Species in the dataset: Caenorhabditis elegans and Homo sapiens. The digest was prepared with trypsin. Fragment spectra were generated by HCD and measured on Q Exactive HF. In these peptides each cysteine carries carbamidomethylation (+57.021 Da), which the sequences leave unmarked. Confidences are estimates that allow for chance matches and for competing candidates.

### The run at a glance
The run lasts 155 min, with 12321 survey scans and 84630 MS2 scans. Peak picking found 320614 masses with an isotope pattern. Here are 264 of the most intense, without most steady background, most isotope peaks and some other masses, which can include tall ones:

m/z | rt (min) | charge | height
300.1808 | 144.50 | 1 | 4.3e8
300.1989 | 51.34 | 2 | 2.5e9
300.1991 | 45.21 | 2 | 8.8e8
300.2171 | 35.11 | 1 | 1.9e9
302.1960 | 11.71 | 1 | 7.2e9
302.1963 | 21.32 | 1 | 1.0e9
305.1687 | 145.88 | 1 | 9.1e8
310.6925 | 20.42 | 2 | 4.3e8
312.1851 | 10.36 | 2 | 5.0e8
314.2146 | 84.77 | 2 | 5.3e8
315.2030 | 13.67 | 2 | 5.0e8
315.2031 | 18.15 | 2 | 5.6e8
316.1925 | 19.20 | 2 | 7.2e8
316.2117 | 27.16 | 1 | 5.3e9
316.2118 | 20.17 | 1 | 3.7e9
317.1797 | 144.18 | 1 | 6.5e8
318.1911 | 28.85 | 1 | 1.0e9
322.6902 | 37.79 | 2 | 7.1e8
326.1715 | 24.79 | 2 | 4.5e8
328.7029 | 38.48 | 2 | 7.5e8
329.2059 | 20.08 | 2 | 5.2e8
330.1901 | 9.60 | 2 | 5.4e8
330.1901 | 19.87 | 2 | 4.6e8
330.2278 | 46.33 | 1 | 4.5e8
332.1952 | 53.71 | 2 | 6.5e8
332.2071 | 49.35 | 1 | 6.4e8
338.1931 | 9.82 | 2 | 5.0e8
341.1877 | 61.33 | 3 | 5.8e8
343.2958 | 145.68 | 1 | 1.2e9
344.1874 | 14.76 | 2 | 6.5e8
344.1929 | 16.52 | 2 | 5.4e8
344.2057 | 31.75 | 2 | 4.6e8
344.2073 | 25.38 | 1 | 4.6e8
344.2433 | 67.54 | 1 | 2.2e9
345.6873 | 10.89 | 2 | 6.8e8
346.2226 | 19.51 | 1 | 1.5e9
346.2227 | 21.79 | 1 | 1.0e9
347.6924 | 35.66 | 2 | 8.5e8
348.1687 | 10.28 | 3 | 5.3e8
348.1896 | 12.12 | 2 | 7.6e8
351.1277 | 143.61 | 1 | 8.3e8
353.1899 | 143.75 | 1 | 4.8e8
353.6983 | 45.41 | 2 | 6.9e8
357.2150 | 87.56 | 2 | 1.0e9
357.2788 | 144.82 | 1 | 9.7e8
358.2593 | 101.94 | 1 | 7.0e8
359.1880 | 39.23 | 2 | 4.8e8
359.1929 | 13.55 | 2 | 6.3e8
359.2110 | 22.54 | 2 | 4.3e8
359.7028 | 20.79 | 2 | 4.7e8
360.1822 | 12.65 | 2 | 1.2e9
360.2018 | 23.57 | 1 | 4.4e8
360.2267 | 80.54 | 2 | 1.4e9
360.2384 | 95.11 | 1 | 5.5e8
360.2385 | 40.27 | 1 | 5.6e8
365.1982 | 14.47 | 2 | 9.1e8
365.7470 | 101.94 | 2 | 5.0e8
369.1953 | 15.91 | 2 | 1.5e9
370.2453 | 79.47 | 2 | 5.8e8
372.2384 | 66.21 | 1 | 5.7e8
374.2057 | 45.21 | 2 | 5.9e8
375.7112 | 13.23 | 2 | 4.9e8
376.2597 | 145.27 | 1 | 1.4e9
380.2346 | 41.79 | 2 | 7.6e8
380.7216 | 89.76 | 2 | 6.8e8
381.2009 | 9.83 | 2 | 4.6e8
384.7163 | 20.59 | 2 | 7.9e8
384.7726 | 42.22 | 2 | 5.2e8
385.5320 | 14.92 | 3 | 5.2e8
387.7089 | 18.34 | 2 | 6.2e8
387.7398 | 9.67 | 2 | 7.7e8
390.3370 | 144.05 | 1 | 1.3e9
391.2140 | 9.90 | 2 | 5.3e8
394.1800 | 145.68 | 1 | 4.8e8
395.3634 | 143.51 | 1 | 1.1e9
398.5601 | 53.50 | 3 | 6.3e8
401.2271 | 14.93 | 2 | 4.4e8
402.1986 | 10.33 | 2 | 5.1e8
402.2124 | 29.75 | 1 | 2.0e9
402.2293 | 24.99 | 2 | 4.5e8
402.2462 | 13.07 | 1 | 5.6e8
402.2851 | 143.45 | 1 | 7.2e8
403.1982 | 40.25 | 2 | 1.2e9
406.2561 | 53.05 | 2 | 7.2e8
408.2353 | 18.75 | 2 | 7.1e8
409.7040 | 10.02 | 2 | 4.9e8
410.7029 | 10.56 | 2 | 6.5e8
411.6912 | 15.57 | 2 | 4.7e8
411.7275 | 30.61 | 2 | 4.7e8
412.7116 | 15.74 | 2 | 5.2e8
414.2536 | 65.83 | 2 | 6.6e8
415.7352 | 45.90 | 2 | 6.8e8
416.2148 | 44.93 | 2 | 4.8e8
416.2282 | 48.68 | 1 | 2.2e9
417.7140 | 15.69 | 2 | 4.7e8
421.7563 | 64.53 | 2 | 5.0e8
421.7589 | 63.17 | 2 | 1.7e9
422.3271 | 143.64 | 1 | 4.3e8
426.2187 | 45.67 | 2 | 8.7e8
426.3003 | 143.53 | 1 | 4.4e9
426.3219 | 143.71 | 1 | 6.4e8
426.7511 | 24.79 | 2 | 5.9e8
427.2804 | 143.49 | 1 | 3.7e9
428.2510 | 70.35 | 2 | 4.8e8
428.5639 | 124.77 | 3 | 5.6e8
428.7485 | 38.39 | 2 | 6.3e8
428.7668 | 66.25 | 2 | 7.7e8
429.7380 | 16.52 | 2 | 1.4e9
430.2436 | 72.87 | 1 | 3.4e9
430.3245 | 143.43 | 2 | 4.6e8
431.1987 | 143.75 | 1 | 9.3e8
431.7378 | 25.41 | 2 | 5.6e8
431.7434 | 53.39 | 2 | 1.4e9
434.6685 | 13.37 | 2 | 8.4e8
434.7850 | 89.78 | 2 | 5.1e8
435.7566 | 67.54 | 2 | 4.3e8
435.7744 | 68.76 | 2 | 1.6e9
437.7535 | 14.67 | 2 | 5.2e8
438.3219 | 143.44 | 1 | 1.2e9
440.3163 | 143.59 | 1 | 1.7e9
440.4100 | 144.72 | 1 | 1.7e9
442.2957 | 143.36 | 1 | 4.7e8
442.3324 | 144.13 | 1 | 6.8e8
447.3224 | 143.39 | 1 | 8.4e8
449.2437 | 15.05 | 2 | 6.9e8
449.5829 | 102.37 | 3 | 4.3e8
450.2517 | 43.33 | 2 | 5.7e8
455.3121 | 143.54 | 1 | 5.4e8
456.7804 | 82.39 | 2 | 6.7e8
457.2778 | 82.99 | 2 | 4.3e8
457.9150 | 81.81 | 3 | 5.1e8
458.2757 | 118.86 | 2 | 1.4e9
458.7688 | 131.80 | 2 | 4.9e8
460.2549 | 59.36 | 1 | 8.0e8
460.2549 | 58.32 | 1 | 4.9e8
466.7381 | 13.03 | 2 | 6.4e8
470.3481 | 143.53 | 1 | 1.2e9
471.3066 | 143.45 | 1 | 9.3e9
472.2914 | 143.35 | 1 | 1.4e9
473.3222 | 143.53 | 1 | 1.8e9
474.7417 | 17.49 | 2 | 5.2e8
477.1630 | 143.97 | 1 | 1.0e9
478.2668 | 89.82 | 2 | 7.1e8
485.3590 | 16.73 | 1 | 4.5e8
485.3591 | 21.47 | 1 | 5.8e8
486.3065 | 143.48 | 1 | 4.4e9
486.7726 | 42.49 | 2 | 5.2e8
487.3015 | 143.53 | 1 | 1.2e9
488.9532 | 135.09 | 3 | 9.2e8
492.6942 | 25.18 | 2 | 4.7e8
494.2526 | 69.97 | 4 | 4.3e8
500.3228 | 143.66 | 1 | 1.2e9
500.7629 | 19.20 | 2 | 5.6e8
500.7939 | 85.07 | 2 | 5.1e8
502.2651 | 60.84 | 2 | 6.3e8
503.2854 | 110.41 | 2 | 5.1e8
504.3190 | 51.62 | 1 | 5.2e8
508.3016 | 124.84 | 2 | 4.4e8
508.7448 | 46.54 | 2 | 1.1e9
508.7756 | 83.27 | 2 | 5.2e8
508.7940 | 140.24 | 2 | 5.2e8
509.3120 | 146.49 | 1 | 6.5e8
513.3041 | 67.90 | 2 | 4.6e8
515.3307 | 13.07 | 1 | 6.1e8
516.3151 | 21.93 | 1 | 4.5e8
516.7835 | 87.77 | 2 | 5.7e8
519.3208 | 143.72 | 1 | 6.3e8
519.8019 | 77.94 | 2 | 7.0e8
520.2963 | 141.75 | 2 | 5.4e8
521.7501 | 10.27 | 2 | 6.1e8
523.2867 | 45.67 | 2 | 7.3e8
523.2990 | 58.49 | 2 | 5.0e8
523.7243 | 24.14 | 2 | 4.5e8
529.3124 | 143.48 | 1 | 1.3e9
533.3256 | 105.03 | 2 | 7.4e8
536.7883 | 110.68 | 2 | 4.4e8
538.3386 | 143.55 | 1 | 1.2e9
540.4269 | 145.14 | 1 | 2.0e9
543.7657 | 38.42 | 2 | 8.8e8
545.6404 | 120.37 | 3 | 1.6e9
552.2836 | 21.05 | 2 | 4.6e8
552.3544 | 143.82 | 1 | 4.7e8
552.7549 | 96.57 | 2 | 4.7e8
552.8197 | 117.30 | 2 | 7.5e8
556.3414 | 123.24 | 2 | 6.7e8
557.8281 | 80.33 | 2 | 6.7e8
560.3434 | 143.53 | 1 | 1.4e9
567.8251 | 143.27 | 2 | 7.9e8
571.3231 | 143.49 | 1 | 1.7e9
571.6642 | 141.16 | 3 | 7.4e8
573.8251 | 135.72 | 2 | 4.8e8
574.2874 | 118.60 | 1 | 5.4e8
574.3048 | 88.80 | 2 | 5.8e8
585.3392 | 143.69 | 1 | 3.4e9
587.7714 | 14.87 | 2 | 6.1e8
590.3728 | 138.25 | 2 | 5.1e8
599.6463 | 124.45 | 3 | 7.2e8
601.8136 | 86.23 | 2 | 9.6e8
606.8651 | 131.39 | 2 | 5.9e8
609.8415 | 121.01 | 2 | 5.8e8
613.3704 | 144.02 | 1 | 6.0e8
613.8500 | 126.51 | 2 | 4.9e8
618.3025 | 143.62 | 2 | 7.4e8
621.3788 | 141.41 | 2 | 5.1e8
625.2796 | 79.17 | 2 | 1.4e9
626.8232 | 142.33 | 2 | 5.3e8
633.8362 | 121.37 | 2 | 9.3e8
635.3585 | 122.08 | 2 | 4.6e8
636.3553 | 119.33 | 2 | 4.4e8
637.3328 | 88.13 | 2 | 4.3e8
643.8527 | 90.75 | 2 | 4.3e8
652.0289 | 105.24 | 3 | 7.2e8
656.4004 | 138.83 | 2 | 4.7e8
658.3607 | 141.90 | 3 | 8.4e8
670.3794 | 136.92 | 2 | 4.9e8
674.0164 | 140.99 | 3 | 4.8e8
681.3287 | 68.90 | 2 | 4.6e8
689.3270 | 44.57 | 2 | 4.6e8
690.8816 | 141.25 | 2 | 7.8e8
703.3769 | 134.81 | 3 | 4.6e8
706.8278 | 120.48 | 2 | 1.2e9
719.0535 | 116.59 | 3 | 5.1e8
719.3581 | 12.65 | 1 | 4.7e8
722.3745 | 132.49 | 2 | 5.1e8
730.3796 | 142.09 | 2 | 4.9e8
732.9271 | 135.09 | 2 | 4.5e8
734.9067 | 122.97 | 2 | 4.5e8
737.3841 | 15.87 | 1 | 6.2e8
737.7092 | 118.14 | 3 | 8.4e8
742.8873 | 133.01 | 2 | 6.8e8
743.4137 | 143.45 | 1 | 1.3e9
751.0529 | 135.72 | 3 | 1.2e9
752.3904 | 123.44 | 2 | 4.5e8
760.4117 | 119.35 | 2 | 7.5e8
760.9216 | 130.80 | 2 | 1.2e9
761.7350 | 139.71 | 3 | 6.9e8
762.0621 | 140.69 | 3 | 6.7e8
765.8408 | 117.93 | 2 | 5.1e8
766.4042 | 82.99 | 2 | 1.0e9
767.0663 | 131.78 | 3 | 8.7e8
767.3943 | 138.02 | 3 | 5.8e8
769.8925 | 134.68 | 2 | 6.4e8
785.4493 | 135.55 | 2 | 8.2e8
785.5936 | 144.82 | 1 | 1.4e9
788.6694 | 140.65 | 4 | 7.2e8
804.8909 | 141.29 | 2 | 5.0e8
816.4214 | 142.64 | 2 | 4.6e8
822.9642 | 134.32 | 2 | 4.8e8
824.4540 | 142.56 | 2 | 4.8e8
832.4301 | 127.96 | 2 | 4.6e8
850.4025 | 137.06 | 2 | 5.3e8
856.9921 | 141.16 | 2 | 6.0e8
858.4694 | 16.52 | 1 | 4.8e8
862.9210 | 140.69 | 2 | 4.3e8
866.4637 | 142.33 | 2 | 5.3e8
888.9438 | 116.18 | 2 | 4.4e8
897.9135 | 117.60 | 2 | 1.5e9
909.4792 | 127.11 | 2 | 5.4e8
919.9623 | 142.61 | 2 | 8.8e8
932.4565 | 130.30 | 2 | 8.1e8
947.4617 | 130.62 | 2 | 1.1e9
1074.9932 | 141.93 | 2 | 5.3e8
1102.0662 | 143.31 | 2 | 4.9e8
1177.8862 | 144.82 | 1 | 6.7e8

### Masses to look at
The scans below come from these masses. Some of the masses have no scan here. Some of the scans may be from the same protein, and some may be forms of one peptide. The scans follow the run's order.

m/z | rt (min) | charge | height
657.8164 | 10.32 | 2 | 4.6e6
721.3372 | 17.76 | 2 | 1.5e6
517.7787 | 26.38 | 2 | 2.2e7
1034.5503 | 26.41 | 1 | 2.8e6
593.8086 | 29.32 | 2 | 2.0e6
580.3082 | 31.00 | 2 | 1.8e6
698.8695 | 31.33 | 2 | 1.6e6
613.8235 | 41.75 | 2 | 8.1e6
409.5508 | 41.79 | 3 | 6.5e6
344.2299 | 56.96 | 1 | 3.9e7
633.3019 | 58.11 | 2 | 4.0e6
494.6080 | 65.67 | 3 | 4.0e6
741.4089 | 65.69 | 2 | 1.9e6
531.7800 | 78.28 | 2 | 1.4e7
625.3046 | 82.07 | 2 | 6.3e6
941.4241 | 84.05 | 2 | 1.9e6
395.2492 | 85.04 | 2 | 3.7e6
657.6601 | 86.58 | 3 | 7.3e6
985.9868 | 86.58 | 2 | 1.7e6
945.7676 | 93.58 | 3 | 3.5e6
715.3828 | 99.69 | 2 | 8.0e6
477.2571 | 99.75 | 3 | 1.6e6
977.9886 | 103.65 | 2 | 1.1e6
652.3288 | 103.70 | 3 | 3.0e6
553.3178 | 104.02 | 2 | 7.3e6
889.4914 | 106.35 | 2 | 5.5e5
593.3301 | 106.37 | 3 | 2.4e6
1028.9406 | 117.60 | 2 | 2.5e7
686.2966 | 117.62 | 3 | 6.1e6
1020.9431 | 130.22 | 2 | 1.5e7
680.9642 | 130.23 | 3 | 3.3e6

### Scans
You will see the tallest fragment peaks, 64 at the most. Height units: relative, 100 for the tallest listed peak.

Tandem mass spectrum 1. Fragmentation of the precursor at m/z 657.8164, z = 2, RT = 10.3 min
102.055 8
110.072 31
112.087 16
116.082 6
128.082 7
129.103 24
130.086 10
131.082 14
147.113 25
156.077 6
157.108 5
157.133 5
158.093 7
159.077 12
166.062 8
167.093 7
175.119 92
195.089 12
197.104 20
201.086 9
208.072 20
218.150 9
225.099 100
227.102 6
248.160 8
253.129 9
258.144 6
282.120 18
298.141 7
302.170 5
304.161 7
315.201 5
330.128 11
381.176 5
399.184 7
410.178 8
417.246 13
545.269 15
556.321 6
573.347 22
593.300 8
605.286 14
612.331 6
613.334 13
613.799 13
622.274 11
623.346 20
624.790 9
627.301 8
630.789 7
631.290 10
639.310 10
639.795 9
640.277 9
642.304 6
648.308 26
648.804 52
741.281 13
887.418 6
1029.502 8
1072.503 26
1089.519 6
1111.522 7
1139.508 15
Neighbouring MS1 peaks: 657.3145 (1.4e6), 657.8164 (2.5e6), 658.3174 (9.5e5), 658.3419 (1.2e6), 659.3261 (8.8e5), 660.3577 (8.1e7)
Rank 1: SHGQSEDRLER isolated at M+1
Estimated confidence: almost certain
Source protein: RNA-binding protein RO60 (rop-1, Q27274)
Peaks accounted for: 102.06: Imm-E | 110.07: Imm-H | 112.09: Imm-R-NH3 | 157.11: y1-H2O | 158.09: y1-NH3 | 167.09: int(HG-CO) | 175.12: y1 | 195.09: int(HG) | 197.10: a2 | 225.10: b2 | 282.12: b3 | 304.16: y2 | 410.18: b4 | 417.25: y3 | 545.27: y9²⁺ | 556.32: y4-NH3 | 573.35: y4 | 605.29: y10-NH3²⁺ | 613.80: y10²⁺ | 648.31: parent-H2O²⁺ | 648.80: parent-NH3²⁺ | 741.28: b7 | 887.42: y7-NH3 | 1072.50: y9-NH3 | 1139.51: b10

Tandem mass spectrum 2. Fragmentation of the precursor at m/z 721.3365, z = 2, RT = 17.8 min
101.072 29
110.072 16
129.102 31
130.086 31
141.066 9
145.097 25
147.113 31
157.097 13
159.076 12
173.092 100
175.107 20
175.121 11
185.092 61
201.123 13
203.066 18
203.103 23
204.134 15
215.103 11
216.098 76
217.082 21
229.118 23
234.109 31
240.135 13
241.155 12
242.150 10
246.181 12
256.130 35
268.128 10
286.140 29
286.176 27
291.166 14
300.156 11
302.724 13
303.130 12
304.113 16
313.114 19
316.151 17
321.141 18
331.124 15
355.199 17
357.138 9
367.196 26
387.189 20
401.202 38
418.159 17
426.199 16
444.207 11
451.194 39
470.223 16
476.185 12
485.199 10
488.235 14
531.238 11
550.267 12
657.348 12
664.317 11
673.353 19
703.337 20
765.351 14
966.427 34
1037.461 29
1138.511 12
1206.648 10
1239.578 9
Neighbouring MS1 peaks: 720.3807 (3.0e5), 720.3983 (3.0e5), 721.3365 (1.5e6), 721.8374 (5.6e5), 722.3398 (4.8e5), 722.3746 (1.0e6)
Rank 1: TTTTASNTNVCSGK
Estimated confidence: almost certain
Source protein: Probable endochitinase (cht-1, Q11174)
Peaks accounted for: 129.10: y1-H2O | 130.09: y1-NH3 | 147.11: y1 | 175.11: a2 | 185.09: b2-H2O | 203.10: b2 | 204.13: y2 | 286.14: b3-H2O | 291.17: y3 | 303.13: int(SNT) | 387.19: b4-H2O | 451.19: y4 | 550.27: y5 | 664.32: y6 | 765.35: y7 | 966.43: y9 | 1037.46: y10 | 1138.51: y11 | 1239.58: y12

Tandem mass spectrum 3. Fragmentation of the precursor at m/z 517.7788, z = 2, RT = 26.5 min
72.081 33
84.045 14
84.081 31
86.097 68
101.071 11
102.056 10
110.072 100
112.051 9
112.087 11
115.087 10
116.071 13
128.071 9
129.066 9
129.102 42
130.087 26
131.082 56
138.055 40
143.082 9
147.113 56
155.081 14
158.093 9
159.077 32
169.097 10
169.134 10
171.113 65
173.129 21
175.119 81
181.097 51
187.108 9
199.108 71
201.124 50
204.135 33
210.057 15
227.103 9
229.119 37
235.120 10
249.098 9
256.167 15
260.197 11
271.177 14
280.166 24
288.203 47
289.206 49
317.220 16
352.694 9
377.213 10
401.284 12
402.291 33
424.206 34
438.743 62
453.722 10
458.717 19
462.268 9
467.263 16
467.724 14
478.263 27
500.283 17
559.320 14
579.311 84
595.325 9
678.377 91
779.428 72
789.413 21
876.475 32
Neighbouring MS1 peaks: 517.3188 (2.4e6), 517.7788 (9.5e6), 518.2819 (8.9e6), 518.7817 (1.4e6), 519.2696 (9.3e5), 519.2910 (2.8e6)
Rank 1: SAPTVTTTTR
Estimated confidence: almost certain
Source protein: Probable endochitinase (cht-1, Q11174)
Peaks accounted for: 72.08: Imm-V | 112.09: Imm-R-NH3 | 131.08: a2 | 158.09: y1-NH3 | 159.08: b2 | 175.12: y1 | 377.21: y3 | 438.74: y8²⁺ | 478.26: y4 | 579.31: y5 | 678.38: y6 | 779.43: y7 | 876.48: y8

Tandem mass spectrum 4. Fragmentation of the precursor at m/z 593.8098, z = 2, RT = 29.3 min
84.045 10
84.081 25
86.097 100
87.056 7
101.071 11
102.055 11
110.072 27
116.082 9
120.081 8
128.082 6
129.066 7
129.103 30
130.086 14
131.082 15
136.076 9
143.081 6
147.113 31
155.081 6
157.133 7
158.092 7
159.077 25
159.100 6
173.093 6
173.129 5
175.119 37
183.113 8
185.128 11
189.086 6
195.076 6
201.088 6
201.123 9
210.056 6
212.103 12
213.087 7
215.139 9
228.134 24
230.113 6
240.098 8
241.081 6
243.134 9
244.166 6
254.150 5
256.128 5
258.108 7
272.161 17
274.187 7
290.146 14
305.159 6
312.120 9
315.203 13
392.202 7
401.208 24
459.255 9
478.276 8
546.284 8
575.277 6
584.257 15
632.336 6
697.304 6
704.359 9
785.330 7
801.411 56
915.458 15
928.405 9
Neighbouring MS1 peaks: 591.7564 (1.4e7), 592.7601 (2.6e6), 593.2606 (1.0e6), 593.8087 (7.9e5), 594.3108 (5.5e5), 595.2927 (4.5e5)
Rank 1: SAINPGTSGSPAK
Estimated confidence: almost certain
Source protein: Probable endochitinase (cht-1, Q11174)
Peaks accounted for: 84.08: Imm-K-NH3 | 86.10: Imm-L/I | 87.06: Imm-N | 129.10: y1-H2O | 130.09: y1-NH3 | 131.08: a2 | 147.11: y1 | 155.08: int(PG) | 157.13: int(AI-CO) | 159.08: b2 | 185.13: int(AI) | 189.09: int(TS) | 201.12: y2-NH3 | 212.10: int(NP) | 228.13: int(IN) | 244.17: a3 | 254.15: b3-H2O | 256.13: int(PGT) | 272.16: b3 | 315.20: y3 | 392.20: y9-H2O²⁺ | 401.21: y9²⁺ | 459.26: y5 | 546.28: y6 | 704.36: y8 | 801.41: y9 | 915.46: y10

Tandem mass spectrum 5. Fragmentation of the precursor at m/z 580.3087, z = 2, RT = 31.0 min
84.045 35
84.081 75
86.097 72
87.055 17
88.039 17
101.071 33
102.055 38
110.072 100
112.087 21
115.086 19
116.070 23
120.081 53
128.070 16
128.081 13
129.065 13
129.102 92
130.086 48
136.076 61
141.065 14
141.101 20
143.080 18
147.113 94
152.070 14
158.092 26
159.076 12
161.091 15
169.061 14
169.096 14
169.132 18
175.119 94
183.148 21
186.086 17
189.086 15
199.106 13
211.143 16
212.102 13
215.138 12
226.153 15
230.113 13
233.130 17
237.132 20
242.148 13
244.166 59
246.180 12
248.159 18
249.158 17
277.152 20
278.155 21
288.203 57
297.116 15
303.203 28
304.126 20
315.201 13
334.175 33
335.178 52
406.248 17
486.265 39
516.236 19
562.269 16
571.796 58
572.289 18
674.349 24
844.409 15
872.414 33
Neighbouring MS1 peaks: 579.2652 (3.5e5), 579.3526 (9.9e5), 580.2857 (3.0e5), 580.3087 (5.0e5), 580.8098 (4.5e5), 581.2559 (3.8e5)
Rank 1: RLTDQEELR
Estimated confidence: highly likely
Source protein: RNA-binding protein RO60 (rop-1, Q27274)
Peaks accounted for: 84.05: Imm-E-H2O | 86.10: Imm-L/I | 88.04: Imm-D | 101.07: Imm-Q | 102.06: Imm-E | 112.09: Imm-R-NH3 | 158.09: y1-NH3 | 175.12: y1 | 288.20: y2 | 486.27: b4 | 571.80: parent-NH3²⁺ | 674.35: y5 | 872.41: b7

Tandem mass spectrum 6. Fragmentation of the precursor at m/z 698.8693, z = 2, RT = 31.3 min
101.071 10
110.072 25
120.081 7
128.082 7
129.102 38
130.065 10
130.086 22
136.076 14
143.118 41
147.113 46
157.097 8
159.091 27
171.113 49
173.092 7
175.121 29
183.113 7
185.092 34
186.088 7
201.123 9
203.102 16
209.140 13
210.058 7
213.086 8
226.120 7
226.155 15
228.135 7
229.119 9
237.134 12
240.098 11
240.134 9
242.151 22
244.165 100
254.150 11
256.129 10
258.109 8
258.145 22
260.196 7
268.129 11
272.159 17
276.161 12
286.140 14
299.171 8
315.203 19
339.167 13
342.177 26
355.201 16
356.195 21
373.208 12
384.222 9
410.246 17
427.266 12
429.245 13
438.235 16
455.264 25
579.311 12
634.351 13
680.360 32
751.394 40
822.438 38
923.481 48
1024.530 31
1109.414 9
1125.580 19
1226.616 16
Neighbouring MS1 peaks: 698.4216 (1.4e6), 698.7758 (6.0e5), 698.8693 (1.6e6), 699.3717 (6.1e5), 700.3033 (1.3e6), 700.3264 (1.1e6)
Rank 1: AVTTTTAATTTTTR
Estimated confidence: almost certain
Source protein: Probable endochitinase (cht-1, Q11174)
Peaks accounted for: 143.12: a2 | 171.11: b2 | 173.09: int(TA) | 175.12: y1 | 183.11: int(VT-H2O) | 185.09: int(TT-H2O) | 201.12: int(VT) | 203.10: int(TT) | 244.17: a3 | 254.15: b3-H2O | 272.16: b3 | 355.20: b4-H2O | 373.21: b4 | 579.31: y5 | 680.36: y6 | 751.39: y7 | 822.44: y8 | 923.48: y9 | 1024.53: y10 | 1125.58: y11 | 1226.62: y12

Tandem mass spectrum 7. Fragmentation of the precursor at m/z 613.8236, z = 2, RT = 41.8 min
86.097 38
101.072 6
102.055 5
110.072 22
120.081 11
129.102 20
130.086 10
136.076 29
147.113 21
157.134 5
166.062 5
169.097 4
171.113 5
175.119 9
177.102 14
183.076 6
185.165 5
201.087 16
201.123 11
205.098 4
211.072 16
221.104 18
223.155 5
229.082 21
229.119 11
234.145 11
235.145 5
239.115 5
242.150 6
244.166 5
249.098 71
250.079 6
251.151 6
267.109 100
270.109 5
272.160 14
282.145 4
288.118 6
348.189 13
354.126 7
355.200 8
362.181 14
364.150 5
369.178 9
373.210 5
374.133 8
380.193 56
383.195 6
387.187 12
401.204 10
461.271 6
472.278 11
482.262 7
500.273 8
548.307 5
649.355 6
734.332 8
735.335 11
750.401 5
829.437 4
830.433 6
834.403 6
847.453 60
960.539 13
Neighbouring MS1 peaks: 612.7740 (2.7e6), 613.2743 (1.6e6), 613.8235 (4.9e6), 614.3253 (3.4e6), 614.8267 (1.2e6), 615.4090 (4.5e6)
Rank 1: EHLPTTSLNSK
Estimated confidence: almost certain
Source protein: RNA-binding protein RO60 (rop-1, Q27274)
Peaks accounted for: 86.10: Imm-L/I | 102.06: a1 | 110.07: Imm-H | 129.10: y1-H2O | 130.09: y1-NH3 | 147.11: y1 | 201.12: int(SL) | 223.16: int(HL-CO) | 234.15: y2 | 239.12: a2 | 249.10: b2-H2O | 251.15: int(HL) | 267.11: b2 | 348.19: y3 | 362.18: b3-H2O | 380.19: b3 | 387.19: int(PTTS) | 461.27: y4 | 500.27: int(PTTSL) | 548.31: y5 | 649.36: y6 | 750.40: y7 | 829.44: y8-H2O | 830.43: y8-NH3 | 847.45: y8 | 960.54: y9

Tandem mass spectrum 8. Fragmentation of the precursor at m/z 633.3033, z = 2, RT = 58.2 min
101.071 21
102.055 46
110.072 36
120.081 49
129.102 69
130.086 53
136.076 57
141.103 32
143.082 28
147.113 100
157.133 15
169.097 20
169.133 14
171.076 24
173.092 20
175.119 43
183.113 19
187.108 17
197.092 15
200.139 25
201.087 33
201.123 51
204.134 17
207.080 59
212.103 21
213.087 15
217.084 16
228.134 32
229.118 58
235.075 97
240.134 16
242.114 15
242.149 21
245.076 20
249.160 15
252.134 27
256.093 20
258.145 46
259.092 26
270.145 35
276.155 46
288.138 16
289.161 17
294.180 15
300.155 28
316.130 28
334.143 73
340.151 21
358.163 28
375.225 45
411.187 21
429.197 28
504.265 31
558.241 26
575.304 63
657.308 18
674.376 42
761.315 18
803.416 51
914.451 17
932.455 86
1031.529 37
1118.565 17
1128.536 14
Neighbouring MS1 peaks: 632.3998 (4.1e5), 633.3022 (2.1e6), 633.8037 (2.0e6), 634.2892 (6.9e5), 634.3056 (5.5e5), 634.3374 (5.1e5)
Rank 1: M[Oxidation]SVEEVAEVEK
Estimated confidence: almost certain
Source protein: RNA-binding protein RO60 (rop-1, Q27274)
Peaks accounted for: 102.06: Imm-E | 129.10: y1-H2O | 130.09: y1-NH3 | 147.11: y1 | 169.10: int(SV-H2O) | 171.08: b2-CH4SO | 173.09: int(AE-CO) | 187.11: int(SV) | 201.09: int(AE) | 201.12: int(VE-CO) | 207.08: a2 | 229.12: int(VE) | 235.08: b2 | 258.15: y2-H2O | 259.09: int(EE) | 270.15: b3-CH4SO | 276.16: y2 | 300.16: int(EVA) | 316.13: b3-H2O | 334.14: b3 | 340.15: int(VEE-H2O) | 358.16: int(VEE) | 375.23: y3 | 429.20: int(EEVA) | 504.27: y4 | 575.30: y5 | 674.38: y6 | 803.42: y7 | 914.45: y8-H2O | 932.46: y8 | 1031.53: y9 | 1118.57: y10

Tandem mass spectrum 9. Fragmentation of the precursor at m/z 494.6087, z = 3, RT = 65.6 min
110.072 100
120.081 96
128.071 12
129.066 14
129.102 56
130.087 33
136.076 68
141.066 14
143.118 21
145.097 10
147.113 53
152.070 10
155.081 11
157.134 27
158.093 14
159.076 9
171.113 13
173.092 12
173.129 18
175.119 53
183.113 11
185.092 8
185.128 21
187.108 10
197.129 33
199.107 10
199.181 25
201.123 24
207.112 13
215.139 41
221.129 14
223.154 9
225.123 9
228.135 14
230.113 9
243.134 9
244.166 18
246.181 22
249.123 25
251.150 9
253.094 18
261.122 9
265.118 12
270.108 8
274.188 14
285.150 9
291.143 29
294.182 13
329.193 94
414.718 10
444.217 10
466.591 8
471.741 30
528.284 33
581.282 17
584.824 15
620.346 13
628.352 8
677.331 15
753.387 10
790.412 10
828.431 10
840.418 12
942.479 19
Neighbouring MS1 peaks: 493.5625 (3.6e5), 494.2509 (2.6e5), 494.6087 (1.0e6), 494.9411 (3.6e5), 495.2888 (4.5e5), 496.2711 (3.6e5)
Rank 1: ELALINAENRNPK
Estimated confidence: almost certain
Source protein: RNA-binding protein RO60 (rop-1, Q27274)
Peaks accounted for: 129.10: y1-H2O | 130.09: y1-NH3 | 147.11: y1 | 215.14: a2 | 225.12: b2-H2O | 243.13: b2 | 244.17: y2 | 414.72: y7²⁺ | 471.74: y8²⁺ | 528.28: y9²⁺ | 584.82: y10²⁺ | 620.35: y11²⁺ | 628.35: y5 | 828.43: y7 | 942.48: y8

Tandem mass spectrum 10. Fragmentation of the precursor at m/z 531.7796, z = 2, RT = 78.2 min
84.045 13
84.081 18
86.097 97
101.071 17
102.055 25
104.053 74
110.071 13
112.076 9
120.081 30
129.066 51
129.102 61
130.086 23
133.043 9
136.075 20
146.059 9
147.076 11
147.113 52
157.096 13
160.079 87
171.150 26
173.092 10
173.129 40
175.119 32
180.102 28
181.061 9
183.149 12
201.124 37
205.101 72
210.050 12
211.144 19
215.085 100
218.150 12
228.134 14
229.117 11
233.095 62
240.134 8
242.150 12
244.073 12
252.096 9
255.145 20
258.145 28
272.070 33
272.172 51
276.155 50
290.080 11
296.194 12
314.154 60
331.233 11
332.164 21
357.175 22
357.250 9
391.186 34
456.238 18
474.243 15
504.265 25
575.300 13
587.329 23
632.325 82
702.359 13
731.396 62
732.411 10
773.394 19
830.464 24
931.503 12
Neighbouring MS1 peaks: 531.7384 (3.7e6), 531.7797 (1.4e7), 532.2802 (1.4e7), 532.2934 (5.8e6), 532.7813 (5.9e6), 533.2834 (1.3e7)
Rank 1: MTVVGALDEK
Estimated confidence: almost certain
Source protein: RNA-binding protein RO60 (rop-1, Q27274)
Peaks accounted for: 84.05: Imm-E-H2O | 84.08: Imm-K-NH3 | 86.10: Imm-L/I | 101.07: int(GA-CO) | 102.06: Imm-E | 104.05: Imm-M | 129.07: int(GA) | 129.10: y1-H2O | 130.09: y1-NH3 | 147.11: y1 | 157.10: int(VG) | 173.13: int(TV-CO) | 201.12: int(TV) | 205.10: a2 | 215.09: b2-H2O | 228.13: int(VGA) | 229.12: int(LD) | 233.10: b2 | 242.15: int(GAL) | 258.15: y2-H2O | 276.16: y2 | 314.15: b3-H2O | 332.16: b3 | 357.18: int(GALD) | 391.19: y3 | 504.27: y4 | 575.30: y5 | 632.33: y6 | 731.40: y7 | 830.46: y8 | 931.50: y9

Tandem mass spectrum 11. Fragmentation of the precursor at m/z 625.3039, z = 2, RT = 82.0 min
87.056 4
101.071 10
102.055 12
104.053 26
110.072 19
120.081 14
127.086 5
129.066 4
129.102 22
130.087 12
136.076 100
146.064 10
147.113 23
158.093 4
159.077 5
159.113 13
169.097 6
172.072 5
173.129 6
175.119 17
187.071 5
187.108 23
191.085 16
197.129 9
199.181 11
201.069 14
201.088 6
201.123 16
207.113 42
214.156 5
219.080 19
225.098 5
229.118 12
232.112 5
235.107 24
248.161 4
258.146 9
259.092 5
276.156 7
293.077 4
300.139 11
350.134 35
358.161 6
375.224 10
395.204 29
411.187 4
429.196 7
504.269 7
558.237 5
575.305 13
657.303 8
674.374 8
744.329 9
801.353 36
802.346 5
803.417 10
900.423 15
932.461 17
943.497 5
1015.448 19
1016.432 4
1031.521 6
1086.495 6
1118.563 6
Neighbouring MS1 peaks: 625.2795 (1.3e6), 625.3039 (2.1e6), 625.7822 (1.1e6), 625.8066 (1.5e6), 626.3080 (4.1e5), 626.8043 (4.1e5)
Relative to scan 8, the neutral mass is about 16.00 Da lighter. Recurring here: that scan's y3, y4, y5, y6, y7, y8, y9 and y10. Shifted by that mass: scan 8's b2 to 219.08.
Rank 1: MSVEEVAEVEK
Estimated confidence: almost certain
Source protein: RNA-binding protein RO60 (rop-1, Q27274)
Peaks accounted for: 102.06: Imm-E | 104.05: Imm-M | 129.10: y1-H2O | 130.09: y1-NH3 | 147.11: y1 | 191.09: a2 | 201.07: b2-H2O | 219.08: b2 | 258.15: y2-H2O | 276.16: y2 | 300.14: b3-H2O | 358.16: int(VEE) | 375.22: y3 | 429.20: int(EEVA) | 504.27: y4 | 575.31: y5 | 674.37: y6 | 803.42: y7 | 932.46: y8 | 1031.52: y9 | 1118.56: y10

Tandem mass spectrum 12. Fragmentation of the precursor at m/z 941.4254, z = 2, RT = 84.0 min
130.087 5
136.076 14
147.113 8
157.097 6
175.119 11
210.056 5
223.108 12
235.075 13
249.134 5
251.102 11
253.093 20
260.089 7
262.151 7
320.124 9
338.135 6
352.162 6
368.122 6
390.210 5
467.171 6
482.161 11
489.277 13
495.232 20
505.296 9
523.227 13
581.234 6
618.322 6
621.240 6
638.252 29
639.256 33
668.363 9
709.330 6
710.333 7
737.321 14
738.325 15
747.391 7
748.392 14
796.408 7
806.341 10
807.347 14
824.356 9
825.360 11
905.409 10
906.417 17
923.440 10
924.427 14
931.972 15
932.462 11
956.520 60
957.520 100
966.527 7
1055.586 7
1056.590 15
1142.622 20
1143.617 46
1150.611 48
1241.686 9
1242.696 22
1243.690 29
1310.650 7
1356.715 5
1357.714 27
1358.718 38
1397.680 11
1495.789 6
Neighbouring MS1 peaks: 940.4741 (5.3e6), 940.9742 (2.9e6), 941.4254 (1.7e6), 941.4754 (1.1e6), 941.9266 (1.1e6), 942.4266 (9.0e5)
Rank 1: SYSM[Oxidation]SCPSGLQYSASLK
Estimated confidence: almost certain
Source protein: Probable endochitinase (cht-1, Q11174)
Peaks accounted for: 130.09: y1-NH3 | 136.08: Imm-Y | 147.11: y1 | 223.11: a2 | 251.10: b2 | 320.12: b3-H2O | 338.14: b3 | 505.30: y5 | 668.36: y6 | 796.41: y7 | 966.53: y9 | 1150.61: y11 | 1310.65: y12 | 1397.68: y13
Apparently also in the isolation window: GVNDHDVSVPLQEVQSR/2 at m/z 939.97, with 157.10: b2 | 175.12: y1 | 262.15: y2 | 390.21: y3 | 489.28: y4 | 523.23: b5 | 618.32: y5 | 638.25: b6 | 737.32: b7 | 824.36: b8 | 956.52: y8 | 1055.59: y9 | 1142.62: y10 | 1241.69: y11 | 1356.72: y12

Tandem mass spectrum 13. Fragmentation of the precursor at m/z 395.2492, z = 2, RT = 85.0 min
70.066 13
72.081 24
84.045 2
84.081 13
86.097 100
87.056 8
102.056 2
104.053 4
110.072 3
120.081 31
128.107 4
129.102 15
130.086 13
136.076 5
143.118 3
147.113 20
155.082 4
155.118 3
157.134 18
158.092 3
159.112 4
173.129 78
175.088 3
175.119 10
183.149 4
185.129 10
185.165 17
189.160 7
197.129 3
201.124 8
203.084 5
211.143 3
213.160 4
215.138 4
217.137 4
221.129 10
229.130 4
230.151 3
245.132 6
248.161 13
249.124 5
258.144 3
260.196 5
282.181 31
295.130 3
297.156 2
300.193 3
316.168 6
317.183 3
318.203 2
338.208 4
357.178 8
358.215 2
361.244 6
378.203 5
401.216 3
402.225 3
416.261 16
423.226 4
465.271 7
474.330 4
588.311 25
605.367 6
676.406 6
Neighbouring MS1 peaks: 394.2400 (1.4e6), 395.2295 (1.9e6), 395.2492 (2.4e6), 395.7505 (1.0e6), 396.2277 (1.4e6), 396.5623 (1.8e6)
Rank 1: LAMLLTK
Estimated confidence: almost certain
Source protein: RNA-binding protein RO60 (rop-1, Q27274) (or a close relative)
Peaks accounted for: 84.08: Imm-K-NH3 | 86.10: Imm-L/I | 104.05: Imm-M | 129.10: y1-H2O | 130.09: y1-NH3 | 147.11: y1 | 157.13: a2 | 185.13: b2 | 230.15: y2-H2O | 248.16: y2 | 316.17: b3 | 358.22: int(MLL) | 361.24: y3 | 474.33: y4 | 605.37: y5 | 676.41: y6

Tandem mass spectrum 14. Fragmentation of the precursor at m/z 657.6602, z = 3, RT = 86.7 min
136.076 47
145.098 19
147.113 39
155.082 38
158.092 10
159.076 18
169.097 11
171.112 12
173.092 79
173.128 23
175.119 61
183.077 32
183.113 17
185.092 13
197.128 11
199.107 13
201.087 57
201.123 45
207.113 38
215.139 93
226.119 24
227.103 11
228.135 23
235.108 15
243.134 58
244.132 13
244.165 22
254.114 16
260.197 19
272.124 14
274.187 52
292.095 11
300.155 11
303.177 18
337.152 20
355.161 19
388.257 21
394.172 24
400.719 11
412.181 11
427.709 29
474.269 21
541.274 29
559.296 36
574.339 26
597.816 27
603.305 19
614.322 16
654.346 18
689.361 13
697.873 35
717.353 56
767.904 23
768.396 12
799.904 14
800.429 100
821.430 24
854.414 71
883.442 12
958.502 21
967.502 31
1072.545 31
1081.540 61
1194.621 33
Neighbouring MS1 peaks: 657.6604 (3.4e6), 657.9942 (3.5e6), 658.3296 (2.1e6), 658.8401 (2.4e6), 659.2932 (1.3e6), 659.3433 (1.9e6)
Rank 1: EAATGM[Oxidation]SLINLHNEAEVR
Estimated confidence: almost certain
Source protein: RNA-binding protein RO60 (rop-1, Q27274)
Peaks accounted for: 158.09: y1-NH3 | 159.08: int(TG) | 173.09: a2 | 173.13: int(SL-CO) | 175.12: y1 | 183.08: b2-H2O | 183.11: int(SL-H2O) | 201.09: b2 | 201.12: int(SL) | 228.14: int(IN) | 244.13: a3 | 254.11: b3-H2O | 272.12: b3 | 274.19: y2 | 292.10: int(GM[Oxidation]S) | 300.16: int(AEV) | 355.16: b4-H2O | 412.18: b5-H2O | 427.71: y7²⁺ | 474.27: y4 | 541.27: y9²⁺ | 597.82: y10²⁺ | 603.31: y5 | 689.36: y12-NH3²⁺ | 697.87: y12²⁺ | 717.35: y6 | 767.90: y14-CH4SO²⁺ | 799.90: y14²⁺ | 854.41: y7 | 967.50: y8 | 1081.54: y9 | 1194.62: y10

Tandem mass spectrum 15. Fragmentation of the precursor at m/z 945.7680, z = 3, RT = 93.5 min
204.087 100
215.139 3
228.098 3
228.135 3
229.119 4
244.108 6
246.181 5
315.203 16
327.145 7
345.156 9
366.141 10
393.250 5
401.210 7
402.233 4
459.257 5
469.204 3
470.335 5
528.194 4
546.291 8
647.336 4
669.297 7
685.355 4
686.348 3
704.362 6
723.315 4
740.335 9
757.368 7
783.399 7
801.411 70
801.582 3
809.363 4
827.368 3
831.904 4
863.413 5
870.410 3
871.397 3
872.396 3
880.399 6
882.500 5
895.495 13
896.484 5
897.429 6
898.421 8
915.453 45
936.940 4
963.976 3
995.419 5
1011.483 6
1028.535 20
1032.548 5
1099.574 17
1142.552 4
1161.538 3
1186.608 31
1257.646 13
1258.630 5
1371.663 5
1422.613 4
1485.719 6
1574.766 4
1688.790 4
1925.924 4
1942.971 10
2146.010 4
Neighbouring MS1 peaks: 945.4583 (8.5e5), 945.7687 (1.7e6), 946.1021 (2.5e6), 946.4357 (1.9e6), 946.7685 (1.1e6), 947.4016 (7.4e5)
Rank 1: no confident match

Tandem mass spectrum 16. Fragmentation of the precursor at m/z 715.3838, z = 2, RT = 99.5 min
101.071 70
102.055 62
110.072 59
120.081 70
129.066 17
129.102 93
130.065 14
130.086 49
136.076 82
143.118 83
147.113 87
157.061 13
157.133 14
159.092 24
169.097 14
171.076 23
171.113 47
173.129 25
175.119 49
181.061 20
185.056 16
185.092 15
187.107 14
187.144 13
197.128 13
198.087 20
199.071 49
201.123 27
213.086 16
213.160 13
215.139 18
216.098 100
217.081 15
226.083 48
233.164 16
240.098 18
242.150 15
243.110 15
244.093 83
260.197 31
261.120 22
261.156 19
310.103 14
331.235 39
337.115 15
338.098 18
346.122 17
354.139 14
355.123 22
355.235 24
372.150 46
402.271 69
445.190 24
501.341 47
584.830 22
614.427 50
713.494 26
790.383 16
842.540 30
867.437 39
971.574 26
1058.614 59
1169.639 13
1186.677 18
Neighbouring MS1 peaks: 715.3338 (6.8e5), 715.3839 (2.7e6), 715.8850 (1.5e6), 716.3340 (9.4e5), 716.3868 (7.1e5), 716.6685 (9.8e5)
Rank 1: NEQSEEVIVAAIK
Estimated confidence: almost certain
Source protein: RNA-binding protein RO60 (rop-1, Q27274)
Peaks accounted for: 101.07: Imm-Q | 102.06: Imm-E | 129.10: y1-H2O | 130.09: y1-NH3 | 143.12: int(VA-CO) | 147.11: y1 | 171.11: int(VA) | 199.07: int(SE-H2O) | 213.16: int(VI) | 216.10: a2 | 217.08: int(SE) | 226.08: b2-H2O | 242.15: int(VAA) | 244.09: b2 | 260.20: y2 | 331.24: y3 | 346.12: int(SEE) | 354.14: b3-H2O | 355.12: b3-NH3 | 355.24: int(IVAA) | 372.15: b3 | 402.27: y4 | 445.19: int(SEEV) | 501.34: y5 | 584.83: y11-H2O²⁺ | 614.43: y6 | 713.49: y7 | 842.54: y8 | 971.57: y9 | 1058.61: y10 | 1169.64: y11-NH3 | 1186.68: y11

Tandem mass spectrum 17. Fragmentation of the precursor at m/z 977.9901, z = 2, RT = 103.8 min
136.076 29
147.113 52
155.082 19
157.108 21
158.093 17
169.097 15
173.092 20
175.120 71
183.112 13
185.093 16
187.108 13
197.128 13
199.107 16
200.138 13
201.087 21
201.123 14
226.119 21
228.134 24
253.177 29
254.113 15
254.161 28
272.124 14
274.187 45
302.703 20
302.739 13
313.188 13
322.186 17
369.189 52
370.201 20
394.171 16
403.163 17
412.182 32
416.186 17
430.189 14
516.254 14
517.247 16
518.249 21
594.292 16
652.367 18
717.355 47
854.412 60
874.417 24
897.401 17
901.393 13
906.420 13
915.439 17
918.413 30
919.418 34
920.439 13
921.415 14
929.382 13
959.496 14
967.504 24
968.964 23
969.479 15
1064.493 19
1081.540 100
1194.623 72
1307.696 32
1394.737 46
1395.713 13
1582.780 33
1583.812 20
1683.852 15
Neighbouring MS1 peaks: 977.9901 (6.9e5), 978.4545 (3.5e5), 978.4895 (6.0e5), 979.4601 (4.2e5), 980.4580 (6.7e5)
Relative to scan 14, this peptide measures about 15.99 Da lighter. The peaks in common include that scan's b3, y1, y2, y6, y7, y8, y9 and y10.
Rank 1: EAATGMSLINLHNEAEVR
Estimated confidence: almost certain
Source protein: RNA-binding protein RO60 (rop-1, Q27274)
Peaks accounted for: 157.11: y1-H2O | 158.09: y1-NH3 | 173.09: a2 | 175.12: y1 | 183.11: int(SL-H2O) | 200.14: int(IN-CO) | 201.09: b2 | 201.12: int(SL) | 228.13: int(IN) | 254.11: b3-H2O | 272.12: b3 | 274.19: y2 | 412.18: b5-H2O | 430.19: b5 | 717.36: y6 | 854.41: y7 | 967.50: y8 | 969.48: parent-NH3²⁺ | 1081.54: y9 | 1194.62: y10 | 1307.70: y11 | 1394.74: y12 | 1683.85: y15

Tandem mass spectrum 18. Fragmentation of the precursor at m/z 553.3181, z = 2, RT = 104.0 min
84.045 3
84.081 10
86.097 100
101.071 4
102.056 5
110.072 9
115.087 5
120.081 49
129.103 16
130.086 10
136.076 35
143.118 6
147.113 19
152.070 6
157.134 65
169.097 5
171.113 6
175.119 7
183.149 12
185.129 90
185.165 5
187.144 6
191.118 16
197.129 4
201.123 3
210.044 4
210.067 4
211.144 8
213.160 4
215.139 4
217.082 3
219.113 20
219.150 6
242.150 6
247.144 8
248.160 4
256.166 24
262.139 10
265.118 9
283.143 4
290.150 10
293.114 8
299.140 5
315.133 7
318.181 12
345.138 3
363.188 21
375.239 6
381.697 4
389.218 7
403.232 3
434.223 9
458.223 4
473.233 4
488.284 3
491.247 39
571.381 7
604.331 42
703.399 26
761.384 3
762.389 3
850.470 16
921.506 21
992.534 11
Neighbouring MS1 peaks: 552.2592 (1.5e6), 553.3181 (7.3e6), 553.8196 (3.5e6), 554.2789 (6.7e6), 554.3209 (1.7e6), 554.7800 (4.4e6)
Rank 1: LAAFVLGATDK
Estimated confidence: almost certain
Source protein: Guanyl-specific ribonuclease pgl-3 (pgl-3, G5EBV6)
Peaks accounted for: 84.08: Imm-K-NH3 | 86.10: Imm-L/I | 120.08: Imm-F | 129.10: y1-H2O | 130.09: y1-NH3 | 143.12: int(LG-CO) | 147.11: y1 | 157.13: a2 | 171.11: int(LG) | 185.13: b2 | 185.17: int(VL-CO) | 191.12: int(AF-CO) | 213.16: int(VL) | 217.08: int(TD) | 219.11: int(AF) | 219.15: int(FV-CO) | 242.15: int(LGA) | 247.14: int(FV) | 256.17: b3 | 262.14: y2 | 290.15: int(AAF) | 318.18: int(AFV) | 363.19: y3 | 375.24: a4 | 389.22: int(AAFV) | 403.23: b4 | 434.22: y4 | 473.23: y5-H2O | 491.25: y5 | 604.33: y6 | 703.40: y7 | 850.47: y8 | 921.51: y9 | 992.53: y10

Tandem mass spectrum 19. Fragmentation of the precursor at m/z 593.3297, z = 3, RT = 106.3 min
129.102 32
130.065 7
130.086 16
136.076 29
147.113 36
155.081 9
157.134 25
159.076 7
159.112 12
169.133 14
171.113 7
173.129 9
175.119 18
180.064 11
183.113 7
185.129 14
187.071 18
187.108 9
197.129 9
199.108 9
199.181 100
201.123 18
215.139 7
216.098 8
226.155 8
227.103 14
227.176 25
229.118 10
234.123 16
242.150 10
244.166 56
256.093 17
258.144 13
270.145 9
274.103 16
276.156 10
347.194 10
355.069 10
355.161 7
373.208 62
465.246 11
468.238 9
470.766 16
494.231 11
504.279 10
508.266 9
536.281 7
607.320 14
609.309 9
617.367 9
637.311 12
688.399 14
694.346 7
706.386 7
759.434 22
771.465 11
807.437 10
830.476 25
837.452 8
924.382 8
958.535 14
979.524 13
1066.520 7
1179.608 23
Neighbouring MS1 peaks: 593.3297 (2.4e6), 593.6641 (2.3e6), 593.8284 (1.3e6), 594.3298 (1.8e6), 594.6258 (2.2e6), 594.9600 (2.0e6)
Rank 1: IIGESVTVAAHDVIPEK
Estimated confidence: highly likely
Source protein: Guanyl-specific ribonuclease pgl-3 (pgl-3, G5EBV6)
Peaks accounted for: 129.10: y1-H2O | 130.09: y1-NH3 | 147.11: y1 | 187.11: y3²⁺ | 199.18: a2 | 227.18: b2 | 242.15: int(VAA) | 256.09: int(GES-H2O) | 258.14: y2-H2O | 274.10: int(GES) | 276.16: y2 | 373.21: y3 | 465.25: int(HDVI) | 807.44: b16-H2O²⁺ | 837.45: y7 | 979.52: y9

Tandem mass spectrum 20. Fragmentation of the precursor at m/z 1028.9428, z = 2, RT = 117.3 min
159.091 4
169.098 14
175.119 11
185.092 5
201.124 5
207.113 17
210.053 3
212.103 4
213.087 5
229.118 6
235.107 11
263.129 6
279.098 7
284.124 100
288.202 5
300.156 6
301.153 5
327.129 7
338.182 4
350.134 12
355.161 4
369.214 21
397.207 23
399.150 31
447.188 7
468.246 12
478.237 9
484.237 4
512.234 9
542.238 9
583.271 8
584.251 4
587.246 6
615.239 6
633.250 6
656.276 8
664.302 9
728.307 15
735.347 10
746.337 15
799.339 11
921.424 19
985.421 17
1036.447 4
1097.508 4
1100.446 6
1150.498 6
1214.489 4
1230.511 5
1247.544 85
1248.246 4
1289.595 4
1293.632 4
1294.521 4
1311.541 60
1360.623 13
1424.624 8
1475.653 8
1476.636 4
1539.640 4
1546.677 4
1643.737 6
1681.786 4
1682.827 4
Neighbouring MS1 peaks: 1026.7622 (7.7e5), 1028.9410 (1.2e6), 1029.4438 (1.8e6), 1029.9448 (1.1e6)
Rank 1: AYDPADLPNDWAGEGM[Oxidation]YR
Estimated confidence: almost certain
Source protein: Probable endochitinase (cht-1, Q11174)
Peaks accounted for: 159.09: Imm-W | 175.12: y1 | 207.11: a2 | 235.11: b2 | 284.12: int(DPA) | 300.16: int(ADL) | 327.13: int(PND) | 338.18: y2 | 350.13: b3 | 397.21: int(PADL) | 399.15: int(DPAD) | 447.19: b4 | 478.24: y4-CH4SO | 542.24: y4 | 615.24: b6-H2O | 633.25: b6 | 656.28: y11²⁺ | 664.30: y6-CH4SO | 728.31: y6 | 746.34: b7 | 799.34: y7 | 921.42: y8-CH4SO | 985.42: y8 | 1036.45: y9-CH4SO | 1100.45: y9 | 1150.50: y10-CH4SO | 1214.49: y10 | 1247.54: y11-CH4SO | 1294.52: y11-NH3 | 1311.54: y11 | 1360.62: y12-CH4SO | 1424.62: y12 | 1475.65: y13-CH4SO | 1539.64: y13 | 1643.74: y15-CH4SO

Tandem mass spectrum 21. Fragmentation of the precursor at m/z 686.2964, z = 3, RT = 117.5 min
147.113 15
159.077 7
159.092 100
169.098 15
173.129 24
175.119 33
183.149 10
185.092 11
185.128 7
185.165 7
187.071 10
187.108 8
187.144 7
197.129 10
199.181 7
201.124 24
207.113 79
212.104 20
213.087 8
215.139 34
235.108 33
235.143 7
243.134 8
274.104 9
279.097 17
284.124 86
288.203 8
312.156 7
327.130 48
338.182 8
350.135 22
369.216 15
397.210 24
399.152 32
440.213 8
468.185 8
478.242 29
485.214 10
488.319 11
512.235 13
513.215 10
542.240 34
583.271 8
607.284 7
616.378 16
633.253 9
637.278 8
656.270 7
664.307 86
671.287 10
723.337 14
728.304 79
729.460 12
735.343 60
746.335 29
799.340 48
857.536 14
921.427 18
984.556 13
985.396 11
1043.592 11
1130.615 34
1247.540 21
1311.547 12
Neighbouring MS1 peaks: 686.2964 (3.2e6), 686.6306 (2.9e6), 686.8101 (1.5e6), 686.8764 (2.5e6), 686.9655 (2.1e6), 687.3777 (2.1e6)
The same neutral mass as scan 20, in a different charge state and at about the same time. Shared peaks include scan 20's b7, y1, y2, y4, y6, y7, y11 and y11²⁺.
Rank 1: AYDPADLPNDWAGEGM[Oxidation]YR
Estimated confidence: almost certain
Source protein: Probable endochitinase (cht-1, Q11174)
Peaks accounted for: 159.09: Imm-W | 175.12: y1 | 207.11: a2 | 235.11: b2 | 284.12: int(DPA) | 327.13: int(PND) | 338.18: y2 | 350.14: b3 | 397.21: int(PADL) | 399.15: int(DPAD) | 440.21: int(DLPN) | 478.24: y4-CH4SO | 485.21: y3 | 542.24: y4 | 607.28: y5-CH4SO | 633.25: b6 | 656.27: y11²⁺ | 664.31: y6-CH4SO | 671.29: y5 | 728.30: y6 | 735.34: y7-CH4SO | 746.34: b7 | 799.34: y7 | 921.43: y8-CH4SO | 1247.54: y11-CH4SO | 1311.55: y11
Apparently also in the isolation window: EISGEQLQSILR/2 at m/z 686.88, with 243.13: b2 | 288.20: y2 | 488.32: y4 | 616.38: y5 | 729.46: y6 | 1130.62: y10

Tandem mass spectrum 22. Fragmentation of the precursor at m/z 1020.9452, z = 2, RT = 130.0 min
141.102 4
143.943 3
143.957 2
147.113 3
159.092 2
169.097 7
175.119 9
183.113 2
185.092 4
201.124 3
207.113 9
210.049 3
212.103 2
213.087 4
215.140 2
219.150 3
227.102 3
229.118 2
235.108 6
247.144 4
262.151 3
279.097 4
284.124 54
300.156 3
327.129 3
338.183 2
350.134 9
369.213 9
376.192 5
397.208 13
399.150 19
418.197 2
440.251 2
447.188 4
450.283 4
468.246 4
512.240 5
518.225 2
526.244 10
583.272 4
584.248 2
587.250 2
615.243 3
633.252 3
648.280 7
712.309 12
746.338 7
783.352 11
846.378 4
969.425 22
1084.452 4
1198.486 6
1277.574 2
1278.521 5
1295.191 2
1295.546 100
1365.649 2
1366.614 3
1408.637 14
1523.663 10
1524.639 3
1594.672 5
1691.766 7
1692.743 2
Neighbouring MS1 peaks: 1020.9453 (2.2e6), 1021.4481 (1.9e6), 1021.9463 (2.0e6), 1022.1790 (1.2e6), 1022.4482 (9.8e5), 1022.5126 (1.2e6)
Relative to scan 21, this peptide measures about 15.99 Da lighter. The peaks in common include that scan's b2, b3, b6, b7, y1 and y2. Moved by the same mass, divided by the ion's charge: scan 21's y4 to 526.24, y6 to 712.31, y7 to 783.35, y11 to 1295.55, y11²⁺ to 648.28.
Rank 1: AYDPADLPNDWAGEGMYR
Estimated confidence: almost certain
Source protein: Probable endochitinase (cht-1, Q11174)
Peaks accounted for: 141.10: int(PA-CO) | 159.09: Imm-W | 169.10: int(PA) | 175.12: y1 | 185.09: int(DP-CO) | 201.12: int(DL-CO) | 207.11: a2 | 212.10: int(PN) | 213.09: int(DP) | 229.12: int(DL) | 235.11: b2 | 279.10: int(YD) | 284.12: int(DPA) | 300.16: int(ADL) | 327.13: int(PND) | 338.18: y2 | 350.13: b3 | 397.21: int(PADL) | 399.15: int(DPAD) | 447.19: b4 | 518.23: b5 | 526.24: y4 | 584.25: int(PNDWA) | 615.24: b6-H2O | 633.25: b6 | 648.28: y11²⁺ | 712.31: y6 | 746.34: b7 | 783.35: y7 | 846.38: y15²⁺ | 969.43: y8 | 1084.45: y9 | 1198.49: y10 | 1278.52: y11-NH3 | 1295.55: y11 | 1408.64: y12 | 1523.66: y13 | 1691.77: y15

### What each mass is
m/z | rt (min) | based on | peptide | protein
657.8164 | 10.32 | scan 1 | SHGQSEDRLER isolated at M+1 | rop-1
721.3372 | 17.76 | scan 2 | TTTTASNTNVCSGK | cht-1
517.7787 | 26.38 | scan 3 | SAPTVTTTTR | cht-1
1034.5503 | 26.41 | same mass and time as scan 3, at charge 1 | SAPTVTTTTR | cht-1
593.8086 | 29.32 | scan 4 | SAINPGTSGSPAK | cht-1
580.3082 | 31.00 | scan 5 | RLTDQEELR | rop-1
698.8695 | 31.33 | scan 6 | AVTTTTAATTTTTR | cht-1
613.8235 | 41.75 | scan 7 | EHLPTTSLNSK | rop-1
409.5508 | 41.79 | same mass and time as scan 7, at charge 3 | EHLPTTSLNSK | rop-1
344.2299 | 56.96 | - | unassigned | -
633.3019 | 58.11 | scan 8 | M[Oxidation]SVEEVAEVEK | rop-1
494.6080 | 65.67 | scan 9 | ELALINAENRNPK | rop-1
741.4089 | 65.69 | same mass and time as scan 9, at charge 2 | ELALINAENRNPK | rop-1
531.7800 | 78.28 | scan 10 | MTVVGALDEK | rop-1
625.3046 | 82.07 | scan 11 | MSVEEVAEVEK | rop-1
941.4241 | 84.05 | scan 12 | SYSM[Oxidation]SCPSGLQYSASLK | cht-1
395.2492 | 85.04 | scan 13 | LAMLLTK | rop-1 (or a close relative)
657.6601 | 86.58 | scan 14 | EAATGM[Oxidation]SLINLHNEAEVR | rop-1
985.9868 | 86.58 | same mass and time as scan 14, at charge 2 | EAATGM[Oxidation]SLINLHNEAEVR | rop-1
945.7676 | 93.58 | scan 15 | unassigned | -
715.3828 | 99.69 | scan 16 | NEQSEEVIVAAIK | rop-1
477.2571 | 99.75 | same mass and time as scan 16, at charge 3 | NEQSEEVIVAAIK | rop-1
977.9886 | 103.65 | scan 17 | EAATGMSLINLHNEAEVR | rop-1
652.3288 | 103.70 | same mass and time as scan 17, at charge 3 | EAATGMSLINLHNEAEVR | rop-1
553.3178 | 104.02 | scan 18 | LAAFVLGATDK | pgl-3
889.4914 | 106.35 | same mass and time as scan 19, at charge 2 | IIGESVTVAAHDVIPEK | pgl-3
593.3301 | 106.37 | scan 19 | IIGESVTVAAHDVIPEK | pgl-3
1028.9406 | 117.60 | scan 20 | AYDPADLPNDWAGEGM[Oxidation]YR | cht-1
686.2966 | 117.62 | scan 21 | AYDPADLPNDWAGEGM[Oxidation]YR | cht-1
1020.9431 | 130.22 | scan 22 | AYDPADLPNDWAGEGMYR | cht-1
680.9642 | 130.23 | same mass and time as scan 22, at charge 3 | AYDPADLPNDWAGEGMYR | cht-1

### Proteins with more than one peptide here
- Scans 1, 5, 7, 8, 9, 10, 11, 13, 14, 16 and 17: 9 peptides of RNA-binding protein RO60 (rop-1, Q27274). These scans cover residues 123-135, 236-242, 267-277, 296-306, 342-354, 361-371, 394-403, 411-419 and 498-515 of its 643 residues. 1 of the peptides could also come from a close relative.
- Scans 2, 3, 4, 6, 12, 20, 21 and 22: 6 peptides of Probable endochitinase (cht-1, Q11174). These scans cover residues 100-117, 312-324, 455-468, 471-484, 506-522 and 546-555 of its 617 residues.
- Scans 18 and 19: 2 peptides of Guanyl-specific ribonuclease pgl-3 (pgl-3, G5EBV6). These scans cover residues 43-53 and 504-520 of its 693 residues.